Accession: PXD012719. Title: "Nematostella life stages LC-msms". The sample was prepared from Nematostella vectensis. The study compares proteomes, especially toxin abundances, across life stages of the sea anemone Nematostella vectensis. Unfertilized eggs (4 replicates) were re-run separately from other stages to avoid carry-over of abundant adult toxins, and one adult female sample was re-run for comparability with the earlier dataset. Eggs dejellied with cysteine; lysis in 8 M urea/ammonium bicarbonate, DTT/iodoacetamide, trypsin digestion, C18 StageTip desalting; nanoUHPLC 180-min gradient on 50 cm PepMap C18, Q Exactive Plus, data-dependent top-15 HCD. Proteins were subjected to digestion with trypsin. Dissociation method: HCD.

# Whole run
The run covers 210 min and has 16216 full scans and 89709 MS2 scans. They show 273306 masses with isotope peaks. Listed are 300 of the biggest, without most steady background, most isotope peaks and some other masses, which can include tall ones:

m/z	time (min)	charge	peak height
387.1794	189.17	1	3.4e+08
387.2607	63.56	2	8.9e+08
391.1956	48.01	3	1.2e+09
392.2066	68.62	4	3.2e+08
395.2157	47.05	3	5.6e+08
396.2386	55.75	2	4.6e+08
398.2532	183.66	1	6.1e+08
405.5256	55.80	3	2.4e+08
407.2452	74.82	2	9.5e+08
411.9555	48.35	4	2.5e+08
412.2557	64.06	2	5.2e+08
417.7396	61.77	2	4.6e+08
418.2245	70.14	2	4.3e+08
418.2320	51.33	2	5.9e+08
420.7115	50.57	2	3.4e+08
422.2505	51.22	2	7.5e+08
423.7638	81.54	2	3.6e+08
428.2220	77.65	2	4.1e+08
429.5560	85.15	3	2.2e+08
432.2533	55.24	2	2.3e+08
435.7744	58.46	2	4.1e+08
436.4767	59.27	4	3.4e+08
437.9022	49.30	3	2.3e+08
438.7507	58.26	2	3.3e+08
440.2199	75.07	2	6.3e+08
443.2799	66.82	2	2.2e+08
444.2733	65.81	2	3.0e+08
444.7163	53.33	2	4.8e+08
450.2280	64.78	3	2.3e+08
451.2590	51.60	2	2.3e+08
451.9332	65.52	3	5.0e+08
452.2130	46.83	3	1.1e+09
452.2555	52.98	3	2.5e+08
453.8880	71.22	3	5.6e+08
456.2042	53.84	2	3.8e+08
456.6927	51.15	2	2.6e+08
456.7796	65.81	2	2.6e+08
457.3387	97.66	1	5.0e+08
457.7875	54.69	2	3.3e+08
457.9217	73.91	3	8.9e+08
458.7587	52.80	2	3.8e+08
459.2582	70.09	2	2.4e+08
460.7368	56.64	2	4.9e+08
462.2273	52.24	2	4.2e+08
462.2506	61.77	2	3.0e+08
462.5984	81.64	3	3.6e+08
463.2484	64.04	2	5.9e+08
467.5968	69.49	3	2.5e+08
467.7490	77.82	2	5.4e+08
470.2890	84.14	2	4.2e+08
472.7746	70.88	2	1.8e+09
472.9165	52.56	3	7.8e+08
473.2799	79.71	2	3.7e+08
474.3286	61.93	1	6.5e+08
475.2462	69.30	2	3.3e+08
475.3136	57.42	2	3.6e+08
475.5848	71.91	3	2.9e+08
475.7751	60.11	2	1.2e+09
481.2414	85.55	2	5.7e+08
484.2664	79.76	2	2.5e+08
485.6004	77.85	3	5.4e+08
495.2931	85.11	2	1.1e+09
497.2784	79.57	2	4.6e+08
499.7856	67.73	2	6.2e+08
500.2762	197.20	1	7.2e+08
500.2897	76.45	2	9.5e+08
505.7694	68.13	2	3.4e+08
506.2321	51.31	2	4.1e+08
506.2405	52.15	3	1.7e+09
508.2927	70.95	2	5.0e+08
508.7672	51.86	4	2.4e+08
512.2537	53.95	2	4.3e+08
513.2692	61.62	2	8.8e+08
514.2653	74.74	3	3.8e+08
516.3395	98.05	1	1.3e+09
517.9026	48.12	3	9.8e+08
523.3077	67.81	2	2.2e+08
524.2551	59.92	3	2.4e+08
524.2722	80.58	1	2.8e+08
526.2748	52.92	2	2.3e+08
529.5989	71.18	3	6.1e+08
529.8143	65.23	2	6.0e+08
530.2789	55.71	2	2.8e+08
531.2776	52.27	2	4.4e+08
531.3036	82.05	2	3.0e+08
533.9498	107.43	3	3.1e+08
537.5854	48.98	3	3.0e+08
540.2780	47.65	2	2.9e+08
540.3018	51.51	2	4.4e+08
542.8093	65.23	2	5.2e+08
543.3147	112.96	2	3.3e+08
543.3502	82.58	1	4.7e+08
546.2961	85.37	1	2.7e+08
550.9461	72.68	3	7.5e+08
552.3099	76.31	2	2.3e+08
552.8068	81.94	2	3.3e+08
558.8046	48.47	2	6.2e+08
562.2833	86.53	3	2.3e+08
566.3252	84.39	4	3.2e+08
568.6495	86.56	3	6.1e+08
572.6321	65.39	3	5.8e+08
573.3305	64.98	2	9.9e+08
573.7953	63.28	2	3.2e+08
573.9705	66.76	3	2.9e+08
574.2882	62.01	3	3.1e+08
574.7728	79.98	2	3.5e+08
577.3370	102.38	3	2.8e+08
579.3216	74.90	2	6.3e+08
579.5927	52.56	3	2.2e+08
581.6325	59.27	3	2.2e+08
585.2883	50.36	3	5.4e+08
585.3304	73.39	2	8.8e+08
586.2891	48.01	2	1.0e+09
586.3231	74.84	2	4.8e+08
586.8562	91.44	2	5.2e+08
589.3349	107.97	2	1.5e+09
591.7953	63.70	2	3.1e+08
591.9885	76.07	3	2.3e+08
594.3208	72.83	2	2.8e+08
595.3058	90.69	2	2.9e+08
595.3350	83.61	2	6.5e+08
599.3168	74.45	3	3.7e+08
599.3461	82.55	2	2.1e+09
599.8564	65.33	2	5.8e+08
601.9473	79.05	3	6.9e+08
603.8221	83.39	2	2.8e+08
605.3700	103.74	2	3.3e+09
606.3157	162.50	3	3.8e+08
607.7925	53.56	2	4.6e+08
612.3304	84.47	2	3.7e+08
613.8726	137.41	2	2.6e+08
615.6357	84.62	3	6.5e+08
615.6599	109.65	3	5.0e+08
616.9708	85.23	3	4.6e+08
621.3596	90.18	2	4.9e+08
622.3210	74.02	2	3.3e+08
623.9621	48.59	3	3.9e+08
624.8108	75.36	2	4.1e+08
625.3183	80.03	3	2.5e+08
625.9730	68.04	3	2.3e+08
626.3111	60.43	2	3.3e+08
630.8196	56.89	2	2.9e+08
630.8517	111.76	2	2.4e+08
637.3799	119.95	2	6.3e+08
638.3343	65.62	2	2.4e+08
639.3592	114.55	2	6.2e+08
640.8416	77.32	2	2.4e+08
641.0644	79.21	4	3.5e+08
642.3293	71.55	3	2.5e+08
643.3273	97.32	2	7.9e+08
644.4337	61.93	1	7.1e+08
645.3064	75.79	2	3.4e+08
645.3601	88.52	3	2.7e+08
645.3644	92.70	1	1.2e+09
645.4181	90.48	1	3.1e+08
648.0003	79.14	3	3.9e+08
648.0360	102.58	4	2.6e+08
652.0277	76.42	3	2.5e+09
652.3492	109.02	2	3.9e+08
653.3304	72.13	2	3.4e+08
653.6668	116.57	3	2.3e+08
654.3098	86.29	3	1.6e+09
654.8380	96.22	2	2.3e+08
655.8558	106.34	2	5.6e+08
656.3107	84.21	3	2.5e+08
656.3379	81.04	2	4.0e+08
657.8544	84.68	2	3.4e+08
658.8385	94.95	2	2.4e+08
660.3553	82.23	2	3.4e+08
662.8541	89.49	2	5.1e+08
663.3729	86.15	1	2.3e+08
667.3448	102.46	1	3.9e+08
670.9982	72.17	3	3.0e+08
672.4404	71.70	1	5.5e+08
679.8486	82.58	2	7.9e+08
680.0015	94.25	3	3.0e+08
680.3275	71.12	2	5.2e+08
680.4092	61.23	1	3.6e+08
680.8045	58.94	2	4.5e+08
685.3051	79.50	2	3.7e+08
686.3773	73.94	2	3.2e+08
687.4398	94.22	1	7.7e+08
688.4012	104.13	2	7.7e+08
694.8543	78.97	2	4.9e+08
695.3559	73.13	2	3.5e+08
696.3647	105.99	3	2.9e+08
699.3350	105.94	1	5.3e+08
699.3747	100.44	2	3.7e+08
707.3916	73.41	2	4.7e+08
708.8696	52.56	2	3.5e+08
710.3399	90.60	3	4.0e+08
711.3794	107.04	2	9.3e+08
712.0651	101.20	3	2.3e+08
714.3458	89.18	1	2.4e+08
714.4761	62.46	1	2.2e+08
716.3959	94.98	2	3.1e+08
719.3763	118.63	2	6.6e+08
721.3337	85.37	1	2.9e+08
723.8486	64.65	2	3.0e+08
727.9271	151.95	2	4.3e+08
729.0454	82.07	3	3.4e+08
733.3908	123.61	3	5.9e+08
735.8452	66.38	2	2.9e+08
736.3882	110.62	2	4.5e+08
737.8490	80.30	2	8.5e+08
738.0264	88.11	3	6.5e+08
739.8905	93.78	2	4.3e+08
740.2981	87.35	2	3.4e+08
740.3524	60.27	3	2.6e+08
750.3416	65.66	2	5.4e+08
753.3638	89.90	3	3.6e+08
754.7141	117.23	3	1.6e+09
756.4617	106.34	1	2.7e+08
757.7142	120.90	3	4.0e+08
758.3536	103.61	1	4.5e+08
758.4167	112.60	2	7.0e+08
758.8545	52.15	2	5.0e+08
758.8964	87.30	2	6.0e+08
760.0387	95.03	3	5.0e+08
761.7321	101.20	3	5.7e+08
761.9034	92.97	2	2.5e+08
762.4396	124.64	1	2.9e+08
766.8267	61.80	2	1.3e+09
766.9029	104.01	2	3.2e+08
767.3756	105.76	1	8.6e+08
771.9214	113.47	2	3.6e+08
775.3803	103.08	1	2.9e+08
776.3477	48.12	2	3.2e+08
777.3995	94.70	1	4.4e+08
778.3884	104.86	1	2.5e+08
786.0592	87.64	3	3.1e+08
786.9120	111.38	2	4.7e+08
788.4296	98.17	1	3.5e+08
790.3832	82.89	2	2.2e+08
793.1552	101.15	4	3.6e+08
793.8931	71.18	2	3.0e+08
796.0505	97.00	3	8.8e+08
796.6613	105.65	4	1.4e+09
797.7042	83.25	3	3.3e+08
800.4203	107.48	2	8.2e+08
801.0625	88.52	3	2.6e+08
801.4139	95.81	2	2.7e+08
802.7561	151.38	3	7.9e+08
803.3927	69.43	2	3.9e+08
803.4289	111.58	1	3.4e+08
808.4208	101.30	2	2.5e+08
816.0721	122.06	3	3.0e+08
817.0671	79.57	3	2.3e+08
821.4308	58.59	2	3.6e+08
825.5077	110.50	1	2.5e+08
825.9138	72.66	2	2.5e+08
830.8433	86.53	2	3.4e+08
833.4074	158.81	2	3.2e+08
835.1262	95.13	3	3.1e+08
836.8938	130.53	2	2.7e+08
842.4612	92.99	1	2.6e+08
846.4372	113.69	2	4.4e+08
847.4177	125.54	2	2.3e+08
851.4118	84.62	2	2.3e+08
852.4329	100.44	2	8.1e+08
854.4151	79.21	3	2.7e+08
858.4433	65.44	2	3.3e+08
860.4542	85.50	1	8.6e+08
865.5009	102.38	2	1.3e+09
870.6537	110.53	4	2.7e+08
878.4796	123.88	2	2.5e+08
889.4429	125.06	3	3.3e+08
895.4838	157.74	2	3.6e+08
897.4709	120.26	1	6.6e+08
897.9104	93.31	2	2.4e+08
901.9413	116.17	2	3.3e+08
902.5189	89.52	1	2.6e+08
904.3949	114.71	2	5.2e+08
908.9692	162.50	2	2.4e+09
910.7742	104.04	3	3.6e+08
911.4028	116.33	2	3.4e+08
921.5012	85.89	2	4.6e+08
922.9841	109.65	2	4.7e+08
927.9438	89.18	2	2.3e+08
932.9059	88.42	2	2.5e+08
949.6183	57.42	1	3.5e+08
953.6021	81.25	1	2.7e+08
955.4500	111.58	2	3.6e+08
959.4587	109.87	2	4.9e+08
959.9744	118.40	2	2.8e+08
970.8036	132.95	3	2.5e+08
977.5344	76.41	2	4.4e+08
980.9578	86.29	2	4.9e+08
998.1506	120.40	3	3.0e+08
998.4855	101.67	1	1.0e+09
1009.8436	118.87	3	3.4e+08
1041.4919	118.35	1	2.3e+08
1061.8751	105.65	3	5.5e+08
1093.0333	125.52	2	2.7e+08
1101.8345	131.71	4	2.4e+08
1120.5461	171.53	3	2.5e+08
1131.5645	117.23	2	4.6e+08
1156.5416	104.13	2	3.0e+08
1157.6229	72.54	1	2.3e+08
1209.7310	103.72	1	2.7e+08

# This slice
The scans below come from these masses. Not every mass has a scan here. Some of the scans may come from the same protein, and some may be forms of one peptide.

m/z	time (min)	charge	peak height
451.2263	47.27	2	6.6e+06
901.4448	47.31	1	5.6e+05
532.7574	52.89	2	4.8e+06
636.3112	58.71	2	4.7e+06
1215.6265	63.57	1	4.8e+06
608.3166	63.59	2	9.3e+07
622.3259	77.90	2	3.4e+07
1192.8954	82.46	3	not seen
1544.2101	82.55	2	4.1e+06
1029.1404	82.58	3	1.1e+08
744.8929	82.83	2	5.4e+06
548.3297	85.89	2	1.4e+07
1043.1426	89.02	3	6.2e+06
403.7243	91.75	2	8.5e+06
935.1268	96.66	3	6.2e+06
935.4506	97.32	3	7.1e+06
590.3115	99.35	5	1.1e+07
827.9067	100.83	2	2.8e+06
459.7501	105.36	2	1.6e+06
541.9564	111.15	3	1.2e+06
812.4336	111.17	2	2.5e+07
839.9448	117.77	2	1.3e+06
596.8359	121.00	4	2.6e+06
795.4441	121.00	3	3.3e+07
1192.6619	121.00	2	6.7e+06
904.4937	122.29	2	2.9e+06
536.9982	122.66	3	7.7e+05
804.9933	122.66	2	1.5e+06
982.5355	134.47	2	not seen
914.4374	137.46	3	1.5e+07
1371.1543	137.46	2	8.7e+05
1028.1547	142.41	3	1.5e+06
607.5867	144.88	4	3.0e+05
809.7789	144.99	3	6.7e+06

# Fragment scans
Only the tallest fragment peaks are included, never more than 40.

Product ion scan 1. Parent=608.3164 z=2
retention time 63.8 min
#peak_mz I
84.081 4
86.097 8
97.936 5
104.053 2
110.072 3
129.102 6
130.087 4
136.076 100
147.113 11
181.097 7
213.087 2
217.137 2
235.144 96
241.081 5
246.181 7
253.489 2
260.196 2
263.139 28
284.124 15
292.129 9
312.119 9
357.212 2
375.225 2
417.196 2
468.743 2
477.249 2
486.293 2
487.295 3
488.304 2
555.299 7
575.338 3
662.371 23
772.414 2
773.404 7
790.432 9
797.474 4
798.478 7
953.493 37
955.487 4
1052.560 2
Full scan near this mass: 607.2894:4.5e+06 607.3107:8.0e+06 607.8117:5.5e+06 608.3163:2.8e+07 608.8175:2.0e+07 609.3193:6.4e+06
Identified fragments: [(147.113, "y1 +K"), (246.181, "y2 +V"), (375.225, "y3 +E"), (488.304, "y4 +L"), (575.338, "y5 +S"), (662.371, "y6 +S"), (790.432, "y7 +Q"), (953.493, "y8 +Y"), (477.249, "y8²⁺"), (1052.560, "y9 +V"), (263.139, "b2 +YV"), (129.102, "y1-H2O"), (130.087, "y1-NH3"), (357.212, "y3-H2O"), (772.414, "y7-H2O"), (773.404, "y7-NH3"), (235.144, "a2"), (292.129, "int YQ"), (417.196, "int SSLE"), (84.081, "Imm-K-NH3"), (86.097, "Imm-L/I"), (136.076, "Imm-Y")]
Matches: {"YVYQSSLEVK": "99%"}
From: Niemann-Pick type C2 sterol transporter 1 (npc2-1, A0A977T6V9)

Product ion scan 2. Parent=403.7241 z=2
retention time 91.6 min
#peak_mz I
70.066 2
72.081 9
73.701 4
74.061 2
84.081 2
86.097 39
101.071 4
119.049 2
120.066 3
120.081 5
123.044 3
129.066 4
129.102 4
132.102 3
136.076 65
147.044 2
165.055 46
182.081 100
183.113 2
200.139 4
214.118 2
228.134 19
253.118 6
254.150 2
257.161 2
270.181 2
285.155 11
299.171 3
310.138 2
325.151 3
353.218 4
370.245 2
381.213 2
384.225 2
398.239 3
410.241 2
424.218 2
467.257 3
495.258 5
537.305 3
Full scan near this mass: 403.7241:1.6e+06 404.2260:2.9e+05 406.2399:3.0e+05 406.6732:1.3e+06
Identified fragments: -
Matches: no peptide assigned

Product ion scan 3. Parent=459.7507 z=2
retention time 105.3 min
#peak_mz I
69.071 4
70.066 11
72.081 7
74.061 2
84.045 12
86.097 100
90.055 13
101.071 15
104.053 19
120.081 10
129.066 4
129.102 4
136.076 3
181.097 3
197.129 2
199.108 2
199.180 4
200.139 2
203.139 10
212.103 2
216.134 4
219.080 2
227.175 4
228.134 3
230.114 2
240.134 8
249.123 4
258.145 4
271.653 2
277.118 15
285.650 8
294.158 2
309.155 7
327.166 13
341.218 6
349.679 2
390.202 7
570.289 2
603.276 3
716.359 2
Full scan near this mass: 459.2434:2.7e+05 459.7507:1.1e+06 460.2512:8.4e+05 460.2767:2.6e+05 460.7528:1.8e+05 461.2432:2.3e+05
Identified fragments: [(90.055, "y1 +A"), (203.139, "y2 +I"), (277.118, "b2 +FE"), (390.202, "b3 +I"), (716.359, "b6 +PTQ"), (570.289, "b5-H2O"), (249.123, "a2"), (181.097, "int PT-H2O"), (199.108, "int PT"), (212.103, "int TQ-H2O"), (230.114, "int TQ"), (309.155, "int PTQ-H2O"), (327.166, "int PTQ"), (70.066, "Imm-P"), (74.061, "Imm-T"), (84.045, "Imm-E-H2O"), (86.097, "Imm-L/I"), (101.071, "Imm-Q"), (120.081, "Imm-F")]
Matches: {"FEIPTQIA": "90%"}
From: Niemann-Pick type C2 sterol transporter 1 (npc2-1, A0A977T6V9)

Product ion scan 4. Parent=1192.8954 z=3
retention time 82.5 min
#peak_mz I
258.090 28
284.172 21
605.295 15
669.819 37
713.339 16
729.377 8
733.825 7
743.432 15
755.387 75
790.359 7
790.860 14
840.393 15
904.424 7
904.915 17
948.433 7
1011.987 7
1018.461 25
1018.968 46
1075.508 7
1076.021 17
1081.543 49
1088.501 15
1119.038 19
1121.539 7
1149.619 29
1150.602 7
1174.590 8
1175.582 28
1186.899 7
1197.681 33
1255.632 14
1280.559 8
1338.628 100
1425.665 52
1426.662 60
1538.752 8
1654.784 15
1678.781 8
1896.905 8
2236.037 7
Identified fragments: [(284.172, "y2 +HK"), (755.387, "y6"), (1081.543, "y9 +PTQ"), (1338.628, "y11 +PC(cam)"), (669.819, "y11²⁺"), (1425.665, "y12 +S"), (713.339, "y12²⁺"), (1538.752, "y13 +I"), (1119.038, "y19²⁺"), (605.295, "b5"), (1280.559, "b12"), (733.825, "b14²⁺ +GE"), (790.359, "b15²⁺ +I"), (1678.781, "b16 +V"), (904.424, "b17²⁺ +E"), (1018.461, "b19²⁺ +LD"), (2236.037, "b21 +IS"), (258.090, "int PC(cam)"), (790.860, "b15²⁺ M+1"), (1018.968, "b19²⁺ M+1"), (1426.662, "y12 M+1")]
Matches: {"VDFKDC(cam)SGGKGEGEIVELDISPC(cam)PTQPC(cam)TLHK picked at isotope +3": "90%"}
From: Niemann-Pick type C2 sterol transporter 1 (npc2-1, A0A977T6V9)

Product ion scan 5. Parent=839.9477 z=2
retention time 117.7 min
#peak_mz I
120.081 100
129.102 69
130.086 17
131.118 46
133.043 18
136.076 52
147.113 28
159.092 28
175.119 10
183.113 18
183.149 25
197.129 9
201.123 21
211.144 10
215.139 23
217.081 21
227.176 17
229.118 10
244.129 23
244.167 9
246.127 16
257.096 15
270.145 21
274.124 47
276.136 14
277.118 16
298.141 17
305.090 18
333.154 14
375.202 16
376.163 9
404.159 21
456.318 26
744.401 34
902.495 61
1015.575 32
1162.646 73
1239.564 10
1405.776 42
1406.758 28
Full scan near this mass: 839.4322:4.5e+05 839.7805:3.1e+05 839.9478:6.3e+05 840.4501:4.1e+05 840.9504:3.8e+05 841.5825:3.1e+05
Identified fragments: [(147.113, "y1 +K"), (902.495, "y8"), (1015.575, "y9 +L"), (1162.646, "y10 +F"), (1405.776, "y13 +SGV"), (274.124, "b2 +LC(cam)"), (129.102, "y1-H2O"), (130.086, "y1-NH3"), (246.127, "a2"), (333.154, "a3"), (244.129, "int SGV"), (305.090, "int C(cam)SG"), (404.159, "int C(cam)SGV"), (120.081, "Imm-F"), (133.043, "Imm-C(cam)")]
Matches: {"LC(cam)SGVFLSNLNDLVK": "90%"}
From: Uncharacterized protein (NEMVEDRAFT_v1g142057, A7T1P3)

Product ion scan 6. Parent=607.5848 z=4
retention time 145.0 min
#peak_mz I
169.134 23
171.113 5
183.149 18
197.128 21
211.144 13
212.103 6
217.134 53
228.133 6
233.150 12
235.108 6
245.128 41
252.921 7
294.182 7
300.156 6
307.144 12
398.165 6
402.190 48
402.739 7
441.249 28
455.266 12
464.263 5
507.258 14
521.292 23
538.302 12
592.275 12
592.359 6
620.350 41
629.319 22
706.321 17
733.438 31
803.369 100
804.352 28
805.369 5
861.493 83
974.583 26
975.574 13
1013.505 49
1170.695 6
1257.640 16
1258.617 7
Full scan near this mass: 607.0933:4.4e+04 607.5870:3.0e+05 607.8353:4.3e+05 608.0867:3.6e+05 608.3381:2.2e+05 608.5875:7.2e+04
Identified fragments: [(307.144, "y2 +C(cam)K"), (592.275, "y5 +ADV"), (706.321, "y6 +N"), (803.369, "y7 +P"), (402.190, "y7²⁺"), (1013.505, "y9 +PL"), (507.258, "y9²⁺"), (1257.640, "y11 +PF"), (629.319, "y11²⁺"), (228.133, "b2 +(carb)-AI"), (464.263, "b4 +VH"), (521.292, "b5 +G"), (620.350, "b6 +V"), (733.438, "b7 +I"), (402.739, "b8²⁺ +A"), (861.493, "b9 +G"), (974.583, "b10 +I"), (1170.695, "b12 +PV"), (592.359, "a6"), (169.134, "int PV-CO"), (171.113, "int GI"), (183.149, "int IP-CO"), (197.128, "int PV"), (211.144, "int IP"), (212.103, "int PN"), (217.134, "int PF-CO"), (245.128, "int PF"), (294.182, "int PVP"), (398.165, "int PNAD"), (441.249, "int PVPF"), (455.266, "int PFPL"), (538.302, "int PVPFP")]
Matches: {"(carb)-AIVHGVIAGIPVPFPLPNADVC(cam)K": "85%"}
From: Niemann-Pick type C2 sterol transporter 1 (npc2-1, A0A977T6V9)

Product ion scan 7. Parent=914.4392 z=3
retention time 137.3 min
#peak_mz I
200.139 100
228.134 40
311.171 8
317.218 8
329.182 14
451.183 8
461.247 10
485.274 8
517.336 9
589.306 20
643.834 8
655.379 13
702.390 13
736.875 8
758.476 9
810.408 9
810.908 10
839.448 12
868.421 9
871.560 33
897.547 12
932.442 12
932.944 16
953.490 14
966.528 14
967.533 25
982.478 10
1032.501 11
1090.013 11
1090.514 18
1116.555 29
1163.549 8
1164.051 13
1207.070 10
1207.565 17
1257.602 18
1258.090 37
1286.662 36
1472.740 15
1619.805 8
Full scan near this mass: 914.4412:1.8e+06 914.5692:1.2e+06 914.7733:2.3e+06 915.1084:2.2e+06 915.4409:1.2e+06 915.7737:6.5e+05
Identified fragments: [(461.247, "y4"), (589.306, "y5 +Q"), (702.390, "y6 +I"), (839.448, "y7 +H"), (953.490, "y8 +N"), (1116.555, "y9 +Y"), (1286.662, "y11 +GI"), (643.834, "y11²⁺"), (1472.740, "y12 +W"), (736.875, "y12²⁺"), (1619.805, "y13 +F"), (810.408, "y13²⁺"), (932.442, "y15²⁺ +ED"), (1032.501, "y17²⁺ +TV"), (1090.013, "y18²⁺ +D"), (1163.549, "y19²⁺ +F"), (1207.070, "y20²⁺ +S"), (228.134, "b2 +NI"), (329.182, "b3 +T"), (311.171, "b3-H2O"), (200.139, "a2"), (451.183, "int TSFD"), (810.908, "y13²⁺ M+1"), (932.944, "y15²⁺ M+1"), (1090.514, "y18²⁺ M+1"), (1164.051, "y19²⁺ M+1"), (1207.565, "y20²⁺ M+1")]
Matches: {"NITSFDTVEDFWGIYNHIQQASR": "99%"}
From: EIF-4F 25 kDa subunit (NEMVEDRAFT_v1g196099, A7REQ6)

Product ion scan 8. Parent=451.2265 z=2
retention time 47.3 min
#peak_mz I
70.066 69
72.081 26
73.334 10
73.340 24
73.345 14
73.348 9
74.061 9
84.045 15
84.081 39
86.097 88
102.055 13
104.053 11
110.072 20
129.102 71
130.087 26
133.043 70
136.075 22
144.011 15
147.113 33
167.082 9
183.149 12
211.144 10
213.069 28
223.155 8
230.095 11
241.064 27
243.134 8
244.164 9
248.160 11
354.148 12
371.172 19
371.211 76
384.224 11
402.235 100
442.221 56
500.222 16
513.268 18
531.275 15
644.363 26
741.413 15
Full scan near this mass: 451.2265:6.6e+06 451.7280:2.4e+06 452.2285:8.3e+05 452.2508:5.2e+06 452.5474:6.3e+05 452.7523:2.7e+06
Identified fragments: [(147.113, "y1 +K"), (248.160, "y2 +T"), (402.235, "y4 +PG"), (531.275, "y5 +E"), (644.363, "y6 +L"), (741.413, "y7 +P"), (371.211, "y7²⁺"), (371.172, "b3 +C(cam)PL"), (500.222, "b4 +E"), (129.102, "y1-H2O"), (130.087, "y1-NH3"), (384.224, "y4-H2O"), (513.268, "y5-H2O"), (133.043, "a1"), (230.095, "a2"), (442.221, "precursor-H2O²⁺"), (183.149, "int PL-CO"), (211.144, "int PL"), (243.134, "int LE"), (70.066, "Imm-P"), (74.061, "Imm-T"), (84.045, "Imm-E-H2O"), (84.081, "Imm-K-NH3"), (86.097, "Imm-L/I"), (102.055, "Imm-E")]
Matches: {"C(cam)PLEPGTK": "99%"}
From: Niemann-Pick type C2 sterol transporter 1 (npc2-1, A0A977T6V9)

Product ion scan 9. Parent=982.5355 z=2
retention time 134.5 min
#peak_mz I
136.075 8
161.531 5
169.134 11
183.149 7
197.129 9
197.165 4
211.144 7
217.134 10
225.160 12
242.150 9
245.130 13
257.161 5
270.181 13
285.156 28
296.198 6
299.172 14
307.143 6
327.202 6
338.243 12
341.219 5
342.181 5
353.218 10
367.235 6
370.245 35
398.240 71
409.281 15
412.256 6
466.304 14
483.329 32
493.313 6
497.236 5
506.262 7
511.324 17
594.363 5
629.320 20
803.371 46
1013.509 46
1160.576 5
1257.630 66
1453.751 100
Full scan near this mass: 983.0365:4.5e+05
Relative to scan 6, this peptide measures about 463.25 Da lighter. The peaks in common include scan 6's y2, y7, y9, y11 and y11²⁺. Moved by the same mass: scan 6's b7 to 270.181 (b3 here), b9 to 398.240 (b5 here), b10 to 511.324 (b6 here).
Identified fragments: [(307.143, "y2 +C(cam)K"), (803.371, "y7"), (1013.509, "y9 +PL"), (1160.576, "y10 +F"), (1257.630, "y11 +P"), (629.320, "y11²⁺"), (1453.751, "y13 +PV"), (270.181, "b3 +GVI"), (341.219, "b4 +A"), (398.240, "b5 +G"), (511.324, "b6 +I"), (493.313, "b6-H2O"), (370.245, "a5"), (483.329, "a6"), (169.134, "int PV-CO"), (183.149, "int IP-CO"), (197.129, "int PV"), (211.144, "int IP"), (217.134, "int PF-CO"), (242.150, "int IAG"), (245.130, "int PF"), (342.181, "int PFP"), (367.235, "int GIPV"), (497.236, "int PNADV")]
Matches: {"GVIAGIPVPFPLPNADVC(cam)K": "99%"}
From: Niemann-Pick type C2 sterol transporter 1 (npc2-1, A0A977T6V9)

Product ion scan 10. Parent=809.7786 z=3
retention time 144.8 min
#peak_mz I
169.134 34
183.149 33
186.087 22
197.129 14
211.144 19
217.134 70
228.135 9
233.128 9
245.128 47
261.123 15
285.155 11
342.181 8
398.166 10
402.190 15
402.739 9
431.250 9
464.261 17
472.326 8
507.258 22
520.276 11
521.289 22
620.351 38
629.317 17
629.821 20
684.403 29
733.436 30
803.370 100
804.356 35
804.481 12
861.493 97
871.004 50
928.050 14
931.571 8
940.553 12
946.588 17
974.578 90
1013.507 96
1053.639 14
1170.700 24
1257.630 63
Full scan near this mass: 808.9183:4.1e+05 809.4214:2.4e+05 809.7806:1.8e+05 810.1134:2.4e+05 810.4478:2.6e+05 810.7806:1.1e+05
Same neutral mass as scan 6, in a different charge state and at about the same time. Recurring here: that scan's b10, b12, y7, y7²⁺, y9, y9²⁺, y11 and y11²⁺.
Identified fragments: [(261.123, "y4²⁺"), (803.370, "y7 +PNA"), (402.190, "y7²⁺"), (1013.507, "y9 +PL"), (507.258, "y9²⁺"), (1257.630, "y11 +PF"), (629.317, "y11²⁺"), (228.135, "b2 +(carb)-AI"), (464.261, "b4 +VH"), (620.351, "b6 +GV"), (733.436, "b7 +I"), (804.481, "b8 +A"), (402.739, "b8²⁺"), (861.493, "b9 +G"), (431.250, "b9²⁺"), (974.578, "b10 +I"), (1170.700, "b12 +PV"), (946.588, "a10"), (169.134, "int PV-CO"), (183.149, "int IP-CO"), (186.087, "int NA"), (197.129, "int PV"), (211.144, "int IP"), (217.134, "int PF-CO"), (245.128, "int PF"), (342.181, "int PFP"), (398.166, "int PNAD"), (629.821, "y11²⁺ M+1")]
Matches: {"(carb)-AIVHGVIAGIPVPFPLPNADVC(cam)K": "70%"}
From: Niemann-Pick type C2 sterol transporter 1 (npc2-1, A0A977T6V9), if the peptide is right

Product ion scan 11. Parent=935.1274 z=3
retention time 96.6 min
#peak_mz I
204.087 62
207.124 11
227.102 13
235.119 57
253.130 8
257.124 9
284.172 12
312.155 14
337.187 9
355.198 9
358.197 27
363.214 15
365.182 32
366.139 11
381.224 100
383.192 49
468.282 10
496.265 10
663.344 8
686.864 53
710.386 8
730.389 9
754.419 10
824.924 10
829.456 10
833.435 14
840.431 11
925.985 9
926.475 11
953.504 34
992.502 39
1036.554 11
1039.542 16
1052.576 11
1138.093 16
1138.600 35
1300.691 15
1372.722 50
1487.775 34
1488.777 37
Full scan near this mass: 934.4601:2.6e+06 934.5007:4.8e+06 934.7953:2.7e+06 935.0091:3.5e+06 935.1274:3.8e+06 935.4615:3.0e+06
Identified fragments: -
Matches: no peptide assigned

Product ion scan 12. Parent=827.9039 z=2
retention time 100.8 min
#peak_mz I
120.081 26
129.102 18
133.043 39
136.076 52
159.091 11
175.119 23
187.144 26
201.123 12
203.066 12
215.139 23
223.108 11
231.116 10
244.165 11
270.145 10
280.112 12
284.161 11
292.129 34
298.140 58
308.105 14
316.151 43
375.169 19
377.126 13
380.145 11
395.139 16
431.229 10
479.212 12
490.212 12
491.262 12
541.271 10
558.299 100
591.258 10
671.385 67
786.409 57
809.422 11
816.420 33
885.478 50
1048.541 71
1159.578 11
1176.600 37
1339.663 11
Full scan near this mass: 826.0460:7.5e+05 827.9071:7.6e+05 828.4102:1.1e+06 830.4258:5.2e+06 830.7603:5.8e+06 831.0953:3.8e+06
Identified fragments: [(175.119, "y1 +R"), (558.299, "y5"), (671.385, "y6 +I"), (786.409, "y7 +D"), (885.478, "y8 +V"), (1048.541, "y9 +Y"), (1176.600, "y10 +Q"), (1339.663, "y11 +Y"), (203.066, "b2 +DS"), (316.151, "b3 +L"), (479.212, "b4 +Y"), (541.271, "y5-NH3"), (1159.578, "y10-NH3"), (298.140, "b3-H2O"), (201.123, "int SL"), (292.129, "int YQ"), (136.076, "Imm-Y")]
Matches: {"DSLYQYVDIPNTAR": "99%"}
From: Ig-like domain-containing protein (NEMVEDRAFT_v1g215547, A7SPS5)

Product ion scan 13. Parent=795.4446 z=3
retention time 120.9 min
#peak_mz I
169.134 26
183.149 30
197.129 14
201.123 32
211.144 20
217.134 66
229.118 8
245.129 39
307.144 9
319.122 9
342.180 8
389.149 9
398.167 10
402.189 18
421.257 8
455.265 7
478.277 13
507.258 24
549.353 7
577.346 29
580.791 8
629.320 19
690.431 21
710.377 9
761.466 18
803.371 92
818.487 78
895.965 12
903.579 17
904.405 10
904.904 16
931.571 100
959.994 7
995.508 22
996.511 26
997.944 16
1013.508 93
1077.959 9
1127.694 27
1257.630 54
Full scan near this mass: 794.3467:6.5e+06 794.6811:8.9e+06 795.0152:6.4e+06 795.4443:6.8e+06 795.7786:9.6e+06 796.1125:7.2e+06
Against scan 6, the neutral mass is about 43.00 Da lighter. Recurring here: that scan's y2, y7, y7²⁺, y9, y9²⁺, y11 and y11²⁺. Shifted by that mass: scan 6's b4 to 421.257, b6 to 577.346, b7 to 690.431, b9 to 818.487, b10 to 931.571.
Identified fragments: [(307.144, "y2 +C(cam)K"), (803.371, "y7"), (402.189, "y7²⁺"), (1013.508, "y9 +PL"), (507.258, "y9²⁺"), (580.791, "y10²⁺ +F"), (1257.630, "y11 +P"), (629.320, "y11²⁺"), (421.257, "b4"), (478.277, "b5 +G"), (577.346, "b6 +V"), (690.431, "b7 +I"), (761.466, "b8 +A"), (818.487, "b9 +G"), (931.571, "b10 +I"), (1127.694, "b12 +PV"), (549.353, "a6"), (903.579, "a10"), (169.134, "int PV-CO"), (183.149, "int IP-CO"), (197.129, "int PV"), (211.144, "int IP"), (217.134, "int PF-CO"), (245.129, "int PF"), (342.180, "int PFP"), (398.167, "int PNAD"), (455.265, "int PFPL")]
Matches: {"AIVHGVIAGIPVPFPLPNADVC(cam)K": "99%"}
From: Niemann-Pick type C2 sterol transporter 1 (npc2-1, A0A977T6V9)

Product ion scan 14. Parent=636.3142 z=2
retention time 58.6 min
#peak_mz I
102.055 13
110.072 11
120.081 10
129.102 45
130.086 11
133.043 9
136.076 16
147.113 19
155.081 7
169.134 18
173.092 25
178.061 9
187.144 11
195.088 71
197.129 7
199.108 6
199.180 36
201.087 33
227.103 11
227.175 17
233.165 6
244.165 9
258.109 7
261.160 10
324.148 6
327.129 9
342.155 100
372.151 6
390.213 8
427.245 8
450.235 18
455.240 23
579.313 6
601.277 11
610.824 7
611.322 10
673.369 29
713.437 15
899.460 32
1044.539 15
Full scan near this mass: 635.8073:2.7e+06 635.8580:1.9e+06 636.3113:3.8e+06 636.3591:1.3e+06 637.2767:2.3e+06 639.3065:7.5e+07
Identified fragments: [(147.113, "y1 +K"), (390.213, "y3 +GW"), (673.369, "y6 +PSV"), (899.460, "y8 +PE"), (450.235, "y8²⁺"), (201.087, "b2 +AE"), (258.109, "b3 +G"), (372.151, "b4 +N"), (129.102, "y1-H2O"), (130.086, "y1-NH3"), (173.092, "a2"), (102.055, "Imm-E")]
Matches: {"AEGNPEPSVGWK picked at isotope +1": "90%"}
From: Ig-like domain-containing protein (NEMVEDRAFT_v1g6574, A7T5N3)

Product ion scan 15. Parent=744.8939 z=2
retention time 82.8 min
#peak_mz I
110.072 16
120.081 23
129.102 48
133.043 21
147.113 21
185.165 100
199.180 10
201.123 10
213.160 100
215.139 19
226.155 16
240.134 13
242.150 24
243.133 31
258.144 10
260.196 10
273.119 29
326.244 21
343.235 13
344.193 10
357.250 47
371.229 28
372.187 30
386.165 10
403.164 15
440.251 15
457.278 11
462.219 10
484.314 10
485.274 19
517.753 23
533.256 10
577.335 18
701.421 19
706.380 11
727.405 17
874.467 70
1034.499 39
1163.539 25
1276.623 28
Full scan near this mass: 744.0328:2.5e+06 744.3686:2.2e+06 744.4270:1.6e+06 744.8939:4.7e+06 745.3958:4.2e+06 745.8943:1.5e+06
Identified fragments: [(147.113, "y1 +K"), (260.196, "y2 +L"), (357.250, "y3 +P"), (577.335, "y5 +GY"), (706.380, "y6 +E"), (874.467, "y8 +PA"), (1034.499, "y9 +C(cam)"), (517.753, "y9²⁺"), (1163.539, "y10 +E"), (1276.623, "y11 +L"), (213.160, "b2 +VI"), (326.244, "b3 +L"), (129.102, "y1-H2O"), (185.165, "a2"), (215.139, "int LE-CO"), (243.133, "int LE"), (403.164, "int LEC(cam)"), (133.043, "Imm-C(cam)")]
Matches: {"VILEC(cam)PAEGYPLK": "99%"}
From: Ig-like domain-containing protein (NEMVEDRAFT_v1g215547, A7SPS5)

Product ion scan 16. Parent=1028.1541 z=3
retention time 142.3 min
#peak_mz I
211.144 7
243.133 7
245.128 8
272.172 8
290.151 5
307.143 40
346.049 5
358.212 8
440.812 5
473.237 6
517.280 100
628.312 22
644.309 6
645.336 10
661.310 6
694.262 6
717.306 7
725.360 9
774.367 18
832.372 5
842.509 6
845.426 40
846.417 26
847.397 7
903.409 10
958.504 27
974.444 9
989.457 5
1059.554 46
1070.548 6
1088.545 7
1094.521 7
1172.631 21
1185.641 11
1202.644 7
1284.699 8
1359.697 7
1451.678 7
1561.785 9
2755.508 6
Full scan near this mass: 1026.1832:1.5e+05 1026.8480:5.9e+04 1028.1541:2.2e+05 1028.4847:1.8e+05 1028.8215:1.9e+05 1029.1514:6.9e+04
Identified fragments: -
Matches: no reliable match

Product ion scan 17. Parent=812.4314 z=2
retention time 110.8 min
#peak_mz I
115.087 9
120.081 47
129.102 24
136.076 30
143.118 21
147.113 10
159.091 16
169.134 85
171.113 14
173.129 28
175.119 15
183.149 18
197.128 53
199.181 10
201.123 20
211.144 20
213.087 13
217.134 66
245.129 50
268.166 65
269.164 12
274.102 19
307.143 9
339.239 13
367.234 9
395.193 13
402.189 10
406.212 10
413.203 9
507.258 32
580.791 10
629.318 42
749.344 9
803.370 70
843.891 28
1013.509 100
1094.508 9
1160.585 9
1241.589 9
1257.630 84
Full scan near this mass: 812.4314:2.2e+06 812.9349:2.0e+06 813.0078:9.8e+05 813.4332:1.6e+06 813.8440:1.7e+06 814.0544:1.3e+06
Compared with scan 9, the neutral mass is about 340.21 Da lighter. The peaks in common include that scan's y2, y7, y9, y10, y11 and y11²⁺. Moved by the same mass: that scan's b6 to 171.113 (b2 here).
Identified fragments: [(147.113, "y1 +K"), (307.143, "y2 +C(cam)"), (406.212, "y3 +V"), (803.370, "y7"), (402.189, "y7²⁺"), (1013.509, "y9 +PL"), (507.258, "y9²⁺"), (1160.585, "y10 +F"), (580.791, "y10²⁺"), (1257.630, "y11 +P"), (629.318, "y11²⁺"), (171.113, "b2 +GI"), (268.166, "b3 +P"), (367.234, "b4 +V"), (129.102, "y1-H2O"), (143.118, "a2"), (339.239, "a4"), (169.134, "int PV-CO"), (183.149, "int IP-CO"), (197.128, "int PV"), (211.144, "int IP"), (217.134, "int PF-CO"), (245.129, "int PF"), (120.081, "Imm-F")]
Matches: {"GIPVPFPLPNADVC(cam)K": "99%"}
From: Niemann-Pick type C2 sterol transporter 1 (npc2-1, A0A977T6V9)

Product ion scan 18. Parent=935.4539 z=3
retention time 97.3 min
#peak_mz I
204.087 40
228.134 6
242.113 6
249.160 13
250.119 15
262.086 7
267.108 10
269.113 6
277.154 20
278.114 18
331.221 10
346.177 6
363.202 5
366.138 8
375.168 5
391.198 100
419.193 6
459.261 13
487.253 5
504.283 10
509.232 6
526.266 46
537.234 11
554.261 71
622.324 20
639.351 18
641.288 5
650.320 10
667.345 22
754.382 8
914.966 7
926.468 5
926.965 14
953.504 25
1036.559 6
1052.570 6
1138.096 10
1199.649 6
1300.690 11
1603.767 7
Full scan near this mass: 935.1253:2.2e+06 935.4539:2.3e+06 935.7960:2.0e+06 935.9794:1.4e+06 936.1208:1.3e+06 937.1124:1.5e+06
Identified fragments: [(953.504, "y9"), (1052.570, "y10 +V"), (1199.649, "y11 +F"), (1300.690, "y12 +T"), (242.113, "b3-H2O"), (926.468, "b18-NH3²⁺"), (204.087, "HexNAc oxonium"), (366.138, "HexHexNAc oxonium"), (1036.559, "Y0²⁺"), (1138.096, "Y1²⁺")]
Matches: {"GTTVSVNITFVPHVTLDSGK plus an N-glycan near 730 Da; its composition is open, taking the precursor as the M+2 isotope peak": "90%"}
From: Niemann-Pick type C2 sterol transporter 1 (npc2-1, A0A977T6V9)

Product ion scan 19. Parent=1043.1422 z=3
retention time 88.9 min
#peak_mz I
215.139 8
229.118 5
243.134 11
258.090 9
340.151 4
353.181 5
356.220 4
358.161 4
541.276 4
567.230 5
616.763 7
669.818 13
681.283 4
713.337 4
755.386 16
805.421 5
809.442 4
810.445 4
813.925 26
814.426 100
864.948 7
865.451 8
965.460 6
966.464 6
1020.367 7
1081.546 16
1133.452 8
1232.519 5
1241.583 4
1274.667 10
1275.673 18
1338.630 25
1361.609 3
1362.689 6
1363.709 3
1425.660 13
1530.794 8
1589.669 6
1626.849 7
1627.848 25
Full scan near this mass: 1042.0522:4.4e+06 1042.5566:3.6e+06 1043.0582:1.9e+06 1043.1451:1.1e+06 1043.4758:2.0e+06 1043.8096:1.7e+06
Identified fragments: -
Matches: no peptide assigned

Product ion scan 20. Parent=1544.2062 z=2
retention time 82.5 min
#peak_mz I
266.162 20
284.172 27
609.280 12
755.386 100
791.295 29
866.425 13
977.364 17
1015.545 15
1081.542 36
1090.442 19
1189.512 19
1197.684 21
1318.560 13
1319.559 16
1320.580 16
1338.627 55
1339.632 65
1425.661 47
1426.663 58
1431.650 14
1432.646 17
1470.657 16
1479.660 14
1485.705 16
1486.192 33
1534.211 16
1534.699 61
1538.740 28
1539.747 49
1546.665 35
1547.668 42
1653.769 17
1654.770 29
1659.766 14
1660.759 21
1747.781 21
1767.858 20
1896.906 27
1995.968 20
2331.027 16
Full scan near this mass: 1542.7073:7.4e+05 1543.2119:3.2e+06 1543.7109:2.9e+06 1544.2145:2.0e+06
Identified fragments: [(284.172, "y2 +HK"), (755.386, "y6"), (1081.542, "y9 +PTQ"), (1338.627, "y11 +PC(cam)"), (1425.661, "y12 +S"), (1538.740, "y13 +I"), (1653.769, "y14 +D"), (791.295, "b8"), (977.364, "b10 +GE"), (1090.442, "b11 +I"), (1189.512, "b12 +V"), (1318.560, "b13 +E"), (1431.650, "b14 +L"), (1546.665, "b15 +D"), (1659.766, "b16 +I"), (266.162, "y2-H2O"), (866.425, "y7-NH3"), (609.280, "int PC(cam)TLH"), (1319.559, "b13 M+1"), (1339.632, "y11 M+1"), (1426.663, "y12 M+1"), (1432.646, "b14 M+1"), (1539.747, "y13 M+1"), (1547.668, "b15 M+1"), (1654.770, "y14 M+1"), (1660.759, "b16 M+1")]
Matches: {"DC(cam)SGGKGEGEIVELDISPC(cam)PTQPC(cam)TLHK picked at isotope +3": "90%"}
From: Niemann-Pick type C2 sterol transporter 1 (npc2-1, A0A977T6V9)

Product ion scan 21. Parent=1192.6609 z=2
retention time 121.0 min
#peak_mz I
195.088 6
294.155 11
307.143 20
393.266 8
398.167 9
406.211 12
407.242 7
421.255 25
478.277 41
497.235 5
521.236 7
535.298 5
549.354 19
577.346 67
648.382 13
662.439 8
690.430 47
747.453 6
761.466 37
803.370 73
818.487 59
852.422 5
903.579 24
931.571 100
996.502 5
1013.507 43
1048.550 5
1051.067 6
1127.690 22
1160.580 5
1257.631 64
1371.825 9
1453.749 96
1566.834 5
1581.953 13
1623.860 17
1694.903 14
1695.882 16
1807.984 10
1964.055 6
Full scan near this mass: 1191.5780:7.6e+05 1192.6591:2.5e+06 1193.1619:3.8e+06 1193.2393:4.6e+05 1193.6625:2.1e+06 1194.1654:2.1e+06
The same neutral mass as scan 13, in a different charge state and at about the same time. Recurring here: scan 13's b8, b9, b10, b12, y2, y7, y9 and y11.
Identified fragments: [(307.143, "y2 +C(cam)K"), (406.211, "y3 +V"), (521.236, "y4 +D"), (803.370, "y7 +PNA"), (1013.507, "y9 +PL"), (1160.580, "y10 +F"), (1257.631, "y11 +P"), (1453.749, "y13 +PV"), (1566.834, "y14 +I"), (1623.860, "y15 +G"), (1694.903, "y16 +A"), (1807.984, "y17 +I"), (1964.055, "y19 +GV"), (1051.067, "y20²⁺ +H"), (421.255, "b4"), (478.277, "b5 +G"), (577.346, "b6 +V"), (690.430, "b7 +I"), (761.466, "b8 +A"), (818.487, "b9 +G"), (931.571, "b10 +I"), (1127.690, "b12 +PV"), (1371.825, "b14 +PF"), (1581.953, "b16 +PL"), (549.354, "a6"), (662.439, "a7"), (903.579, "a10"), (195.088, "int HG"), (294.155, "int VHG"), (398.167, "int PNAD"), (407.242, "int IVHG"), (497.235, "int PNADV")]
Matches: {"AIVHGVIAGIPVPFPLPNADVC(cam)K": "99%"}
From: Niemann-Pick type C2 sterol transporter 1 (npc2-1, A0A977T6V9)

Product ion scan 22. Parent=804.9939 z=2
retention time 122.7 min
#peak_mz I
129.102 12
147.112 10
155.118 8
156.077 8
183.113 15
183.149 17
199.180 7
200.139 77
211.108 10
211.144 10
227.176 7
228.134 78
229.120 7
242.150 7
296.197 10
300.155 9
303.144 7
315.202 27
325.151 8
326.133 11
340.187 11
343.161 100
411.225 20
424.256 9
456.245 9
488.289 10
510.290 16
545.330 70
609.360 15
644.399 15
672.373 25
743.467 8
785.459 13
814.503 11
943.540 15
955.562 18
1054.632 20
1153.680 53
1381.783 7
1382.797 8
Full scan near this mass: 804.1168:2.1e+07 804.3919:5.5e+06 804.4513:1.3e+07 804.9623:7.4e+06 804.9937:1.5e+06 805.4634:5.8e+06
Identified fragments: [(147.112, "y1 +K"), (488.289, "y4 +PIM"), (672.373, "y6 +PS"), (785.459, "y7 +L"), (955.562, "y9 +GI"), (1054.632, "y10 +V"), (1382.797, "y13 +QSI"), (227.176, "b2 +IL"), (129.102, "y1-H2O"), (424.256, "b4-H2O"), (199.180, "a2")]
Matches: {"ILQSIVGILPSPIMK": "99%"}
From: Uncharacterized protein (NEMVEDRAFT_v1g142057, A7T1P3)
Probable second peptide in the scan: NIDLPIEAVVPSLTK/2 at m/z 804.97, with b2 228.134, b3 343.161, b4 456.245, y5 545.330, y6 644.399, y7 743.467, y8 814.503, y9 943.540, y11 1153.680, y13 1381.783

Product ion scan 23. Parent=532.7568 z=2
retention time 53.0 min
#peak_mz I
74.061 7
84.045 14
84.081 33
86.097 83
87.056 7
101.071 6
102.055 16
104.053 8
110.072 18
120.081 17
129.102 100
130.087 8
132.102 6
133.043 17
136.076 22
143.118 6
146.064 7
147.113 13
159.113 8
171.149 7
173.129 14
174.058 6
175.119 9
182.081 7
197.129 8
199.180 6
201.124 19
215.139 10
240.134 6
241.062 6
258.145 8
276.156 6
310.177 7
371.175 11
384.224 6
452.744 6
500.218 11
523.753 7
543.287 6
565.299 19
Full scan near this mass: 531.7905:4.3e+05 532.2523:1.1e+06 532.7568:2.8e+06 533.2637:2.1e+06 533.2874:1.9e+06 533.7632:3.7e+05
Compared with scan 8, the neutral mass is about 163.06 Da heavier. The peaks in common include scan 8's b3 and b4. Moved by the same mass, divided by the ion's charge: scan 8's y1 to 310.177 (y2 here), y4 to 565.299 (y5 here), y7²⁺ to 452.744 (y8²⁺ here).
Identified fragments: [(182.081, "y1 +Y"), (310.177, "y2 +K"), (565.299, "y5 +PGT"), (452.744, "y8²⁺ +PLE"), (371.175, "b3 +C(cam)PL"), (500.218, "b4 +E"), (133.043, "a1"), (523.753, "precursor-H2O²⁺"), (384.224, "int PGTK"), (74.061, "Imm-T"), (84.045, "Imm-E-H2O"), (84.081, "Imm-K-NH3"), (86.097, "Imm-L/I"), (102.055, "Imm-E"), (136.076, "Imm-Y")]
Matches: {"C(cam)PLEPGTKY": "75%"}
From: Niemann-Pick type C2 sterol transporter 1 (npc2-1, A0A977T6V9), if the peptide is right

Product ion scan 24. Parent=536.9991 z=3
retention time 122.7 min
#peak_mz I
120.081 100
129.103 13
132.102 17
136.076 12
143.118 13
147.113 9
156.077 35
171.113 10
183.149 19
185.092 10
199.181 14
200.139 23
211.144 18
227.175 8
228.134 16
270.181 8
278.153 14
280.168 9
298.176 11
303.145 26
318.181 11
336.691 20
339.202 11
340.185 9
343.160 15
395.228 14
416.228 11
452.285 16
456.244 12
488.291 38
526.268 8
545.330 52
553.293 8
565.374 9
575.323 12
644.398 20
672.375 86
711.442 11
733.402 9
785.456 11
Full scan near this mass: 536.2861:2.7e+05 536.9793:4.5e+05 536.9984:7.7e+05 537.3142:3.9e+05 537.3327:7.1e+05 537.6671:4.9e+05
The same neutral mass as scan 22, in a different charge state and at about the same time. The peaks in common include scan 22's b2, y1, y4, y6 and y7.
Identified fragments: [(147.113, "y1 +K"), (278.153, "y2 +M"), (488.291, "y4 +PI"), (575.323, "y5 +S"), (672.375, "y6 +P"), (336.691, "y6²⁺"), (785.456, "y7 +L"), (227.175, "b2 +IL"), (711.442, "b7"), (129.103, "y1-H2O"), (199.181, "a2"), (270.181, "int IVG"), (280.168, "int LPS-H2O"), (298.176, "int LPS"), (395.228, "int LPSP"), (526.268, "int PSPIM")]
Matches: {"ILQSIVGILPSPIMK": "99%"}
From: Uncharacterized protein (NEMVEDRAFT_v1g142057, A7T1P3)

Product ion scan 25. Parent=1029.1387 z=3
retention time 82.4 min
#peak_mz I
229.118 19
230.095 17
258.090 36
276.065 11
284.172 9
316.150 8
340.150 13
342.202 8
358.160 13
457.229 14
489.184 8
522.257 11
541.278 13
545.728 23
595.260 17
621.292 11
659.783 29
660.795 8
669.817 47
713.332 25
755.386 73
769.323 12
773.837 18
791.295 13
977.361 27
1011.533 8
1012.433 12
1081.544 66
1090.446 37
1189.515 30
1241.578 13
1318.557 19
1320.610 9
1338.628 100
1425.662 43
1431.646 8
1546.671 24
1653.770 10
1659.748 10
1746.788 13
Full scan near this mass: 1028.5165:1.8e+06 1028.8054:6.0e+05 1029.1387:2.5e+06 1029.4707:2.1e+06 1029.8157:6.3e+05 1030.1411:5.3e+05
Identified fragments: [(284.172, "y2 +HK"), (755.386, "y6"), (1081.544, "y9 +PTQ"), (541.278, "y9²⁺"), (1241.578, "y10 +C(cam)"), (621.292, "y10²⁺"), (1338.628, "y11 +P"), (669.817, "y11²⁺"), (1425.662, "y12 +S"), (713.332, "y12²⁺"), (1653.770, "y14 +DI"), (276.065, "b2 +DC(cam)"), (791.295, "b8"), (977.361, "b10 +GE"), (489.184, "b10²⁺"), (1090.446, "b11 +I"), (545.728, "b11²⁺"), (1189.515, "b12 +V"), (595.260, "b12²⁺"), (1318.557, "b13 +E"), (659.783, "b13²⁺"), (1431.646, "b14 +L"), (1546.671, "b15 +D"), (773.837, "b15²⁺"), (1659.748, "b16 +I"), (1746.788, "b17 +S"), (1320.610, "y11-H2O"), (229.118, "int VE"), (230.095, "int PC(cam)-CO"), (258.090, "int PC(cam)"), (316.150, "int DIS"), (340.150, "int ELD-H2O"), (342.202, "int EIV"), (358.160, "int ELD"), (457.229, "int VELD")]
Matches: {"DC(cam)SGGKGEGEIVELDISPC(cam)PTQPC(cam)TLHK picked at isotope +1": "99%"}
From: Niemann-Pick type C2 sterol transporter 1 (npc2-1, A0A977T6V9)

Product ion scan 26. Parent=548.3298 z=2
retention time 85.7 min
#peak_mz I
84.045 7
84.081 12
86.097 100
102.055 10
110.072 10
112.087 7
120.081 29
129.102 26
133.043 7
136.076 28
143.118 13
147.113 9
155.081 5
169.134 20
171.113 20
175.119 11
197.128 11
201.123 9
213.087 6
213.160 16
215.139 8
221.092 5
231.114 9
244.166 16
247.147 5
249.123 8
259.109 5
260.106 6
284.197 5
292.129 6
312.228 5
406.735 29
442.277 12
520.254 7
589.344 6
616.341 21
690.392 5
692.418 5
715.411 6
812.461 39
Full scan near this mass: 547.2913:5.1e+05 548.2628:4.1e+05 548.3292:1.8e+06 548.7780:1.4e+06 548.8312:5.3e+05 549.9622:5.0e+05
Identified fragments: [(175.119, "y1 +R"), (442.277, "y4 +LGP"), (616.341, "y6 +SS"), (715.411, "y7 +V"), (812.461, "y8 +P"), (406.735, "y8²⁺"), (171.113, "b2 +GL"), (284.197, "b3 +L"), (143.118, "a2"), (155.081, "int GP"), (169.134, "int PV-CO"), (197.128, "int PV"), (201.123, "int SL"), (86.097, "Imm-L/I"), (112.087, "Imm-R-NH3")]
Matches: {"GLLPVSSLGPR": "99%"}
From: Ig-like domain-containing protein (NEMVEDRAFT_v1g6574, A7T5N3)

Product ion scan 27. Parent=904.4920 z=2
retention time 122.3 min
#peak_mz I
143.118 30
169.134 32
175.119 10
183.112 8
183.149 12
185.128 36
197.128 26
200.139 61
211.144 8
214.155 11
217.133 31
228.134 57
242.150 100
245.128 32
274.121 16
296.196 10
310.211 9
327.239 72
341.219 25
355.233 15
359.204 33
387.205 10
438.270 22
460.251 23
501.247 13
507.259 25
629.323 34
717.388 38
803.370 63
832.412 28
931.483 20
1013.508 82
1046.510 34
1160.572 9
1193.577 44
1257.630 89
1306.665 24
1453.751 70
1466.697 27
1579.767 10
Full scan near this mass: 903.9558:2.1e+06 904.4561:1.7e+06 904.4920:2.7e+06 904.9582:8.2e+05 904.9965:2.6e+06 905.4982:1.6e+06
Against scan 9, the neutral mass is about 156.09 Da lighter. Recurring here: that scan's y7, y9, y10, y11, y11²⁺ and y13. Shifted by that mass: scan 9's b4 to 185.128 (b2 here), b5 to 242.150 (b3 here), b6 to 355.233 (b4 here).
Identified fragments: [(803.370, "y7"), (1013.508, "y9 +PL"), (507.259, "y9²⁺"), (1160.572, "y10 +F"), (1257.630, "y11 +P"), (629.323, "y11²⁺"), (1453.751, "y13 +PV"), (185.128, "b2 +IA"), (242.150, "b3 +G"), (355.233, "b4 +I"), (214.155, "a3"), (327.239, "a4"), (169.134, "int PV-CO"), (183.149, "int IP-CO"), (197.128, "int PV"), (211.144, "int IP"), (217.133, "int PF-CO"), (245.128, "int PF"), (310.211, "int IPV")]
Matches: {"IAGIPVPFPLPNADVC(cam)K": "90%"}
From: Niemann-Pick type C2 sterol transporter 1 (npc2-1, A0A977T6V9)

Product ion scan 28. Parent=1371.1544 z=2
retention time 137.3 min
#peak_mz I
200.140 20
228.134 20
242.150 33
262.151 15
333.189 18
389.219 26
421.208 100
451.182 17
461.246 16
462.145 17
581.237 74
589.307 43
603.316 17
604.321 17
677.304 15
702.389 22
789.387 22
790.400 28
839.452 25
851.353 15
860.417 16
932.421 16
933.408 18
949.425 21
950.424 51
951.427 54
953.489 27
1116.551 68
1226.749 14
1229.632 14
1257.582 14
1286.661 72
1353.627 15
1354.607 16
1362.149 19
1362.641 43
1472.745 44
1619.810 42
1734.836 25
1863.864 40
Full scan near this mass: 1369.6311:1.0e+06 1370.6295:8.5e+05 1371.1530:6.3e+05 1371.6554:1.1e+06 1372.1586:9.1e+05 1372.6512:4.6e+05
Same neutral mass as scan 7, in a different charge state and at about the same time. The peaks in common include scan 7's y5, y6, y7, y8, y9, y11, y12 and y13.
Identified fragments: [(262.151, "y2 +SR"), (333.189, "y3 +A"), (461.246, "y4 +Q"), (589.307, "y5 +Q"), (702.389, "y6 +I"), (839.452, "y7 +H"), (953.489, "y8 +N"), (1116.551, "y9 +Y"), (1229.632, "y10 +I"), (1286.661, "y11 +G"), (1472.745, "y12 +W"), (1619.810, "y13 +F"), (1734.836, "y14 +D"), (1863.864, "y15 +E"), (1257.582, "y21²⁺"), (228.134, "b2 +NI"), (860.417, "b8-H2O"), (200.140, "a2"), (1362.149, "precursor-H2O²⁺"), (1362.641, "precursor-NH3²⁺"), (242.150, "int IQ"), (451.182, "int TSFD")]
Matches: {"NITSFDTVEDFWGIYNHIQQASR": "99%"}
From: EIF-4F 25 kDa subunit (NEMVEDRAFT_v1g196099, A7REQ6)

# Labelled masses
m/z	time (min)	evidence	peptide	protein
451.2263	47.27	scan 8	C(cam)PLEPGTK	npc2-1
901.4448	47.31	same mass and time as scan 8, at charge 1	C(cam)PLEPGTK	npc2-1
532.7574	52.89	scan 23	C(cam)PLEPGTKY (uncertain)	npc2-1, if the peptide is right
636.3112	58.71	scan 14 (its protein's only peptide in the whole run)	AEGNPEPSVGWK picked at isotope +1	Ig-like domain-containing protein (A7T5N3) (rests on one peptide)
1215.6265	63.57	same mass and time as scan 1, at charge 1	YVYQSSLEVK	npc2-1
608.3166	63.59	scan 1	YVYQSSLEVK	npc2-1
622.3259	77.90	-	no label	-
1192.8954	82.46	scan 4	VDFKDC(cam)SGGKGEGEIVELDISPC(cam)PTQPC(cam)TLHK picked at isotope +3	npc2-1
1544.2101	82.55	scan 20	DC(cam)SGGKGEGEIVELDISPC(cam)PTQPC(cam)TLHK picked at isotope +3	npc2-1
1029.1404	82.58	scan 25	DC(cam)SGGKGEGEIVELDISPC(cam)PTQPC(cam)TLHK picked at isotope +1	npc2-1
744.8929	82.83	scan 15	VILEC(cam)PAEGYPLK	Ig-like domain-containing protein (A7SPS5)
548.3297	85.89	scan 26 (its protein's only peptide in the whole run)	GLLPVSSLGPR	Ig-like domain-containing protein (A7T5N3) (rests on one peptide)
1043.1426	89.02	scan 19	no label	-
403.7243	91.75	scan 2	no label	-
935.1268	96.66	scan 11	no label	-
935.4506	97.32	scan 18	GTTVSVNITFVPHVTLDSGK with an N-glycan of about 730 Da, composition not settled, taking the precursor as the M+2 isotope peak	npc2-1
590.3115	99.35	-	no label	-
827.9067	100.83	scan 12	DSLYQYVDIPNTAR	Ig-like domain-containing protein (A7SPS5)
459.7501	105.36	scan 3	FEIPTQIA	npc2-1
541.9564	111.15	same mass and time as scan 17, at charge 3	GIPVPFPLPNADVC(cam)K	npc2-1
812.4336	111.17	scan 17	GIPVPFPLPNADVC(cam)K	npc2-1
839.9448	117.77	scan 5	LC(cam)SGVFLSNLNDLVK	Uncharacterized protein (A7T1P3)
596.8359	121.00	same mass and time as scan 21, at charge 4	AIVHGVIAGIPVPFPLPNADVC(cam)K	npc2-1
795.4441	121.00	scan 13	AIVHGVIAGIPVPFPLPNADVC(cam)K	npc2-1
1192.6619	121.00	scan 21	AIVHGVIAGIPVPFPLPNADVC(cam)K	npc2-1
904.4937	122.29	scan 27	IAGIPVPFPLPNADVC(cam)K	npc2-1
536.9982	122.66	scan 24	ILQSIVGILPSPIMK	Uncharacterized protein (A7T1P3)
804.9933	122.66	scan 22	ILQSIVGILPSPIMK	Uncharacterized protein (A7T1P3)
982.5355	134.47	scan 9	GVIAGIPVPFPLPNADVC(cam)K	npc2-1
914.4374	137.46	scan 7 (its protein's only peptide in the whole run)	NITSFDTVEDFWGIYNHIQQASR	EIF-4F 25 kDa subunit (A7REQ6) (rests on one peptide)
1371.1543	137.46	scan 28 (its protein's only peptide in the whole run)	NITSFDTVEDFWGIYNHIQQASR	EIF-4F 25 kDa subunit (A7REQ6) (rests on one peptide)
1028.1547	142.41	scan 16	no label	-
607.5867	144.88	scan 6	(carb)-AIVHGVIAGIPVPFPLPNADVC(cam)K	npc2-1
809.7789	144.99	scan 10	(carb)-AIVHGVIAGIPVPFPLPNADVC(cam)K (uncertain)	npc2-1, if the peptide is right

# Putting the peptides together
- Scans 1, 3, 4, 6, 8, 9, 13, 17, 18, 20, 21, 25 and 27: 10 peptides of Niemann-Pick type C2 sterol transporter 1 (npc2-1, A0A977T6V9). These scans cover residues 22-96, 102-119 and 144-151 of its 151 residues. Scans 10 and 23 may belong here too.
- Scans 5, 22 and 24: 2 peptides of Uncharacterized protein (NEMVEDRAFT_v1g142057, A7T1P3). These scans cover residues 103-132 of its 364 residues.
- Scans 12 and 15: 2 peptides of Ig-like domain-containing protein (NEMVEDRAFT_v1g215547, A7SPS5). These scans cover residues 434-447 and 623-635 of its 746 residues.
- Scans 14 and 26: 2 peptides of Ig-like domain-containing protein (NEMVEDRAFT_v1g6574, A7T5N3). These scans cover residues 24-35 and 37-47 of its 91 residues.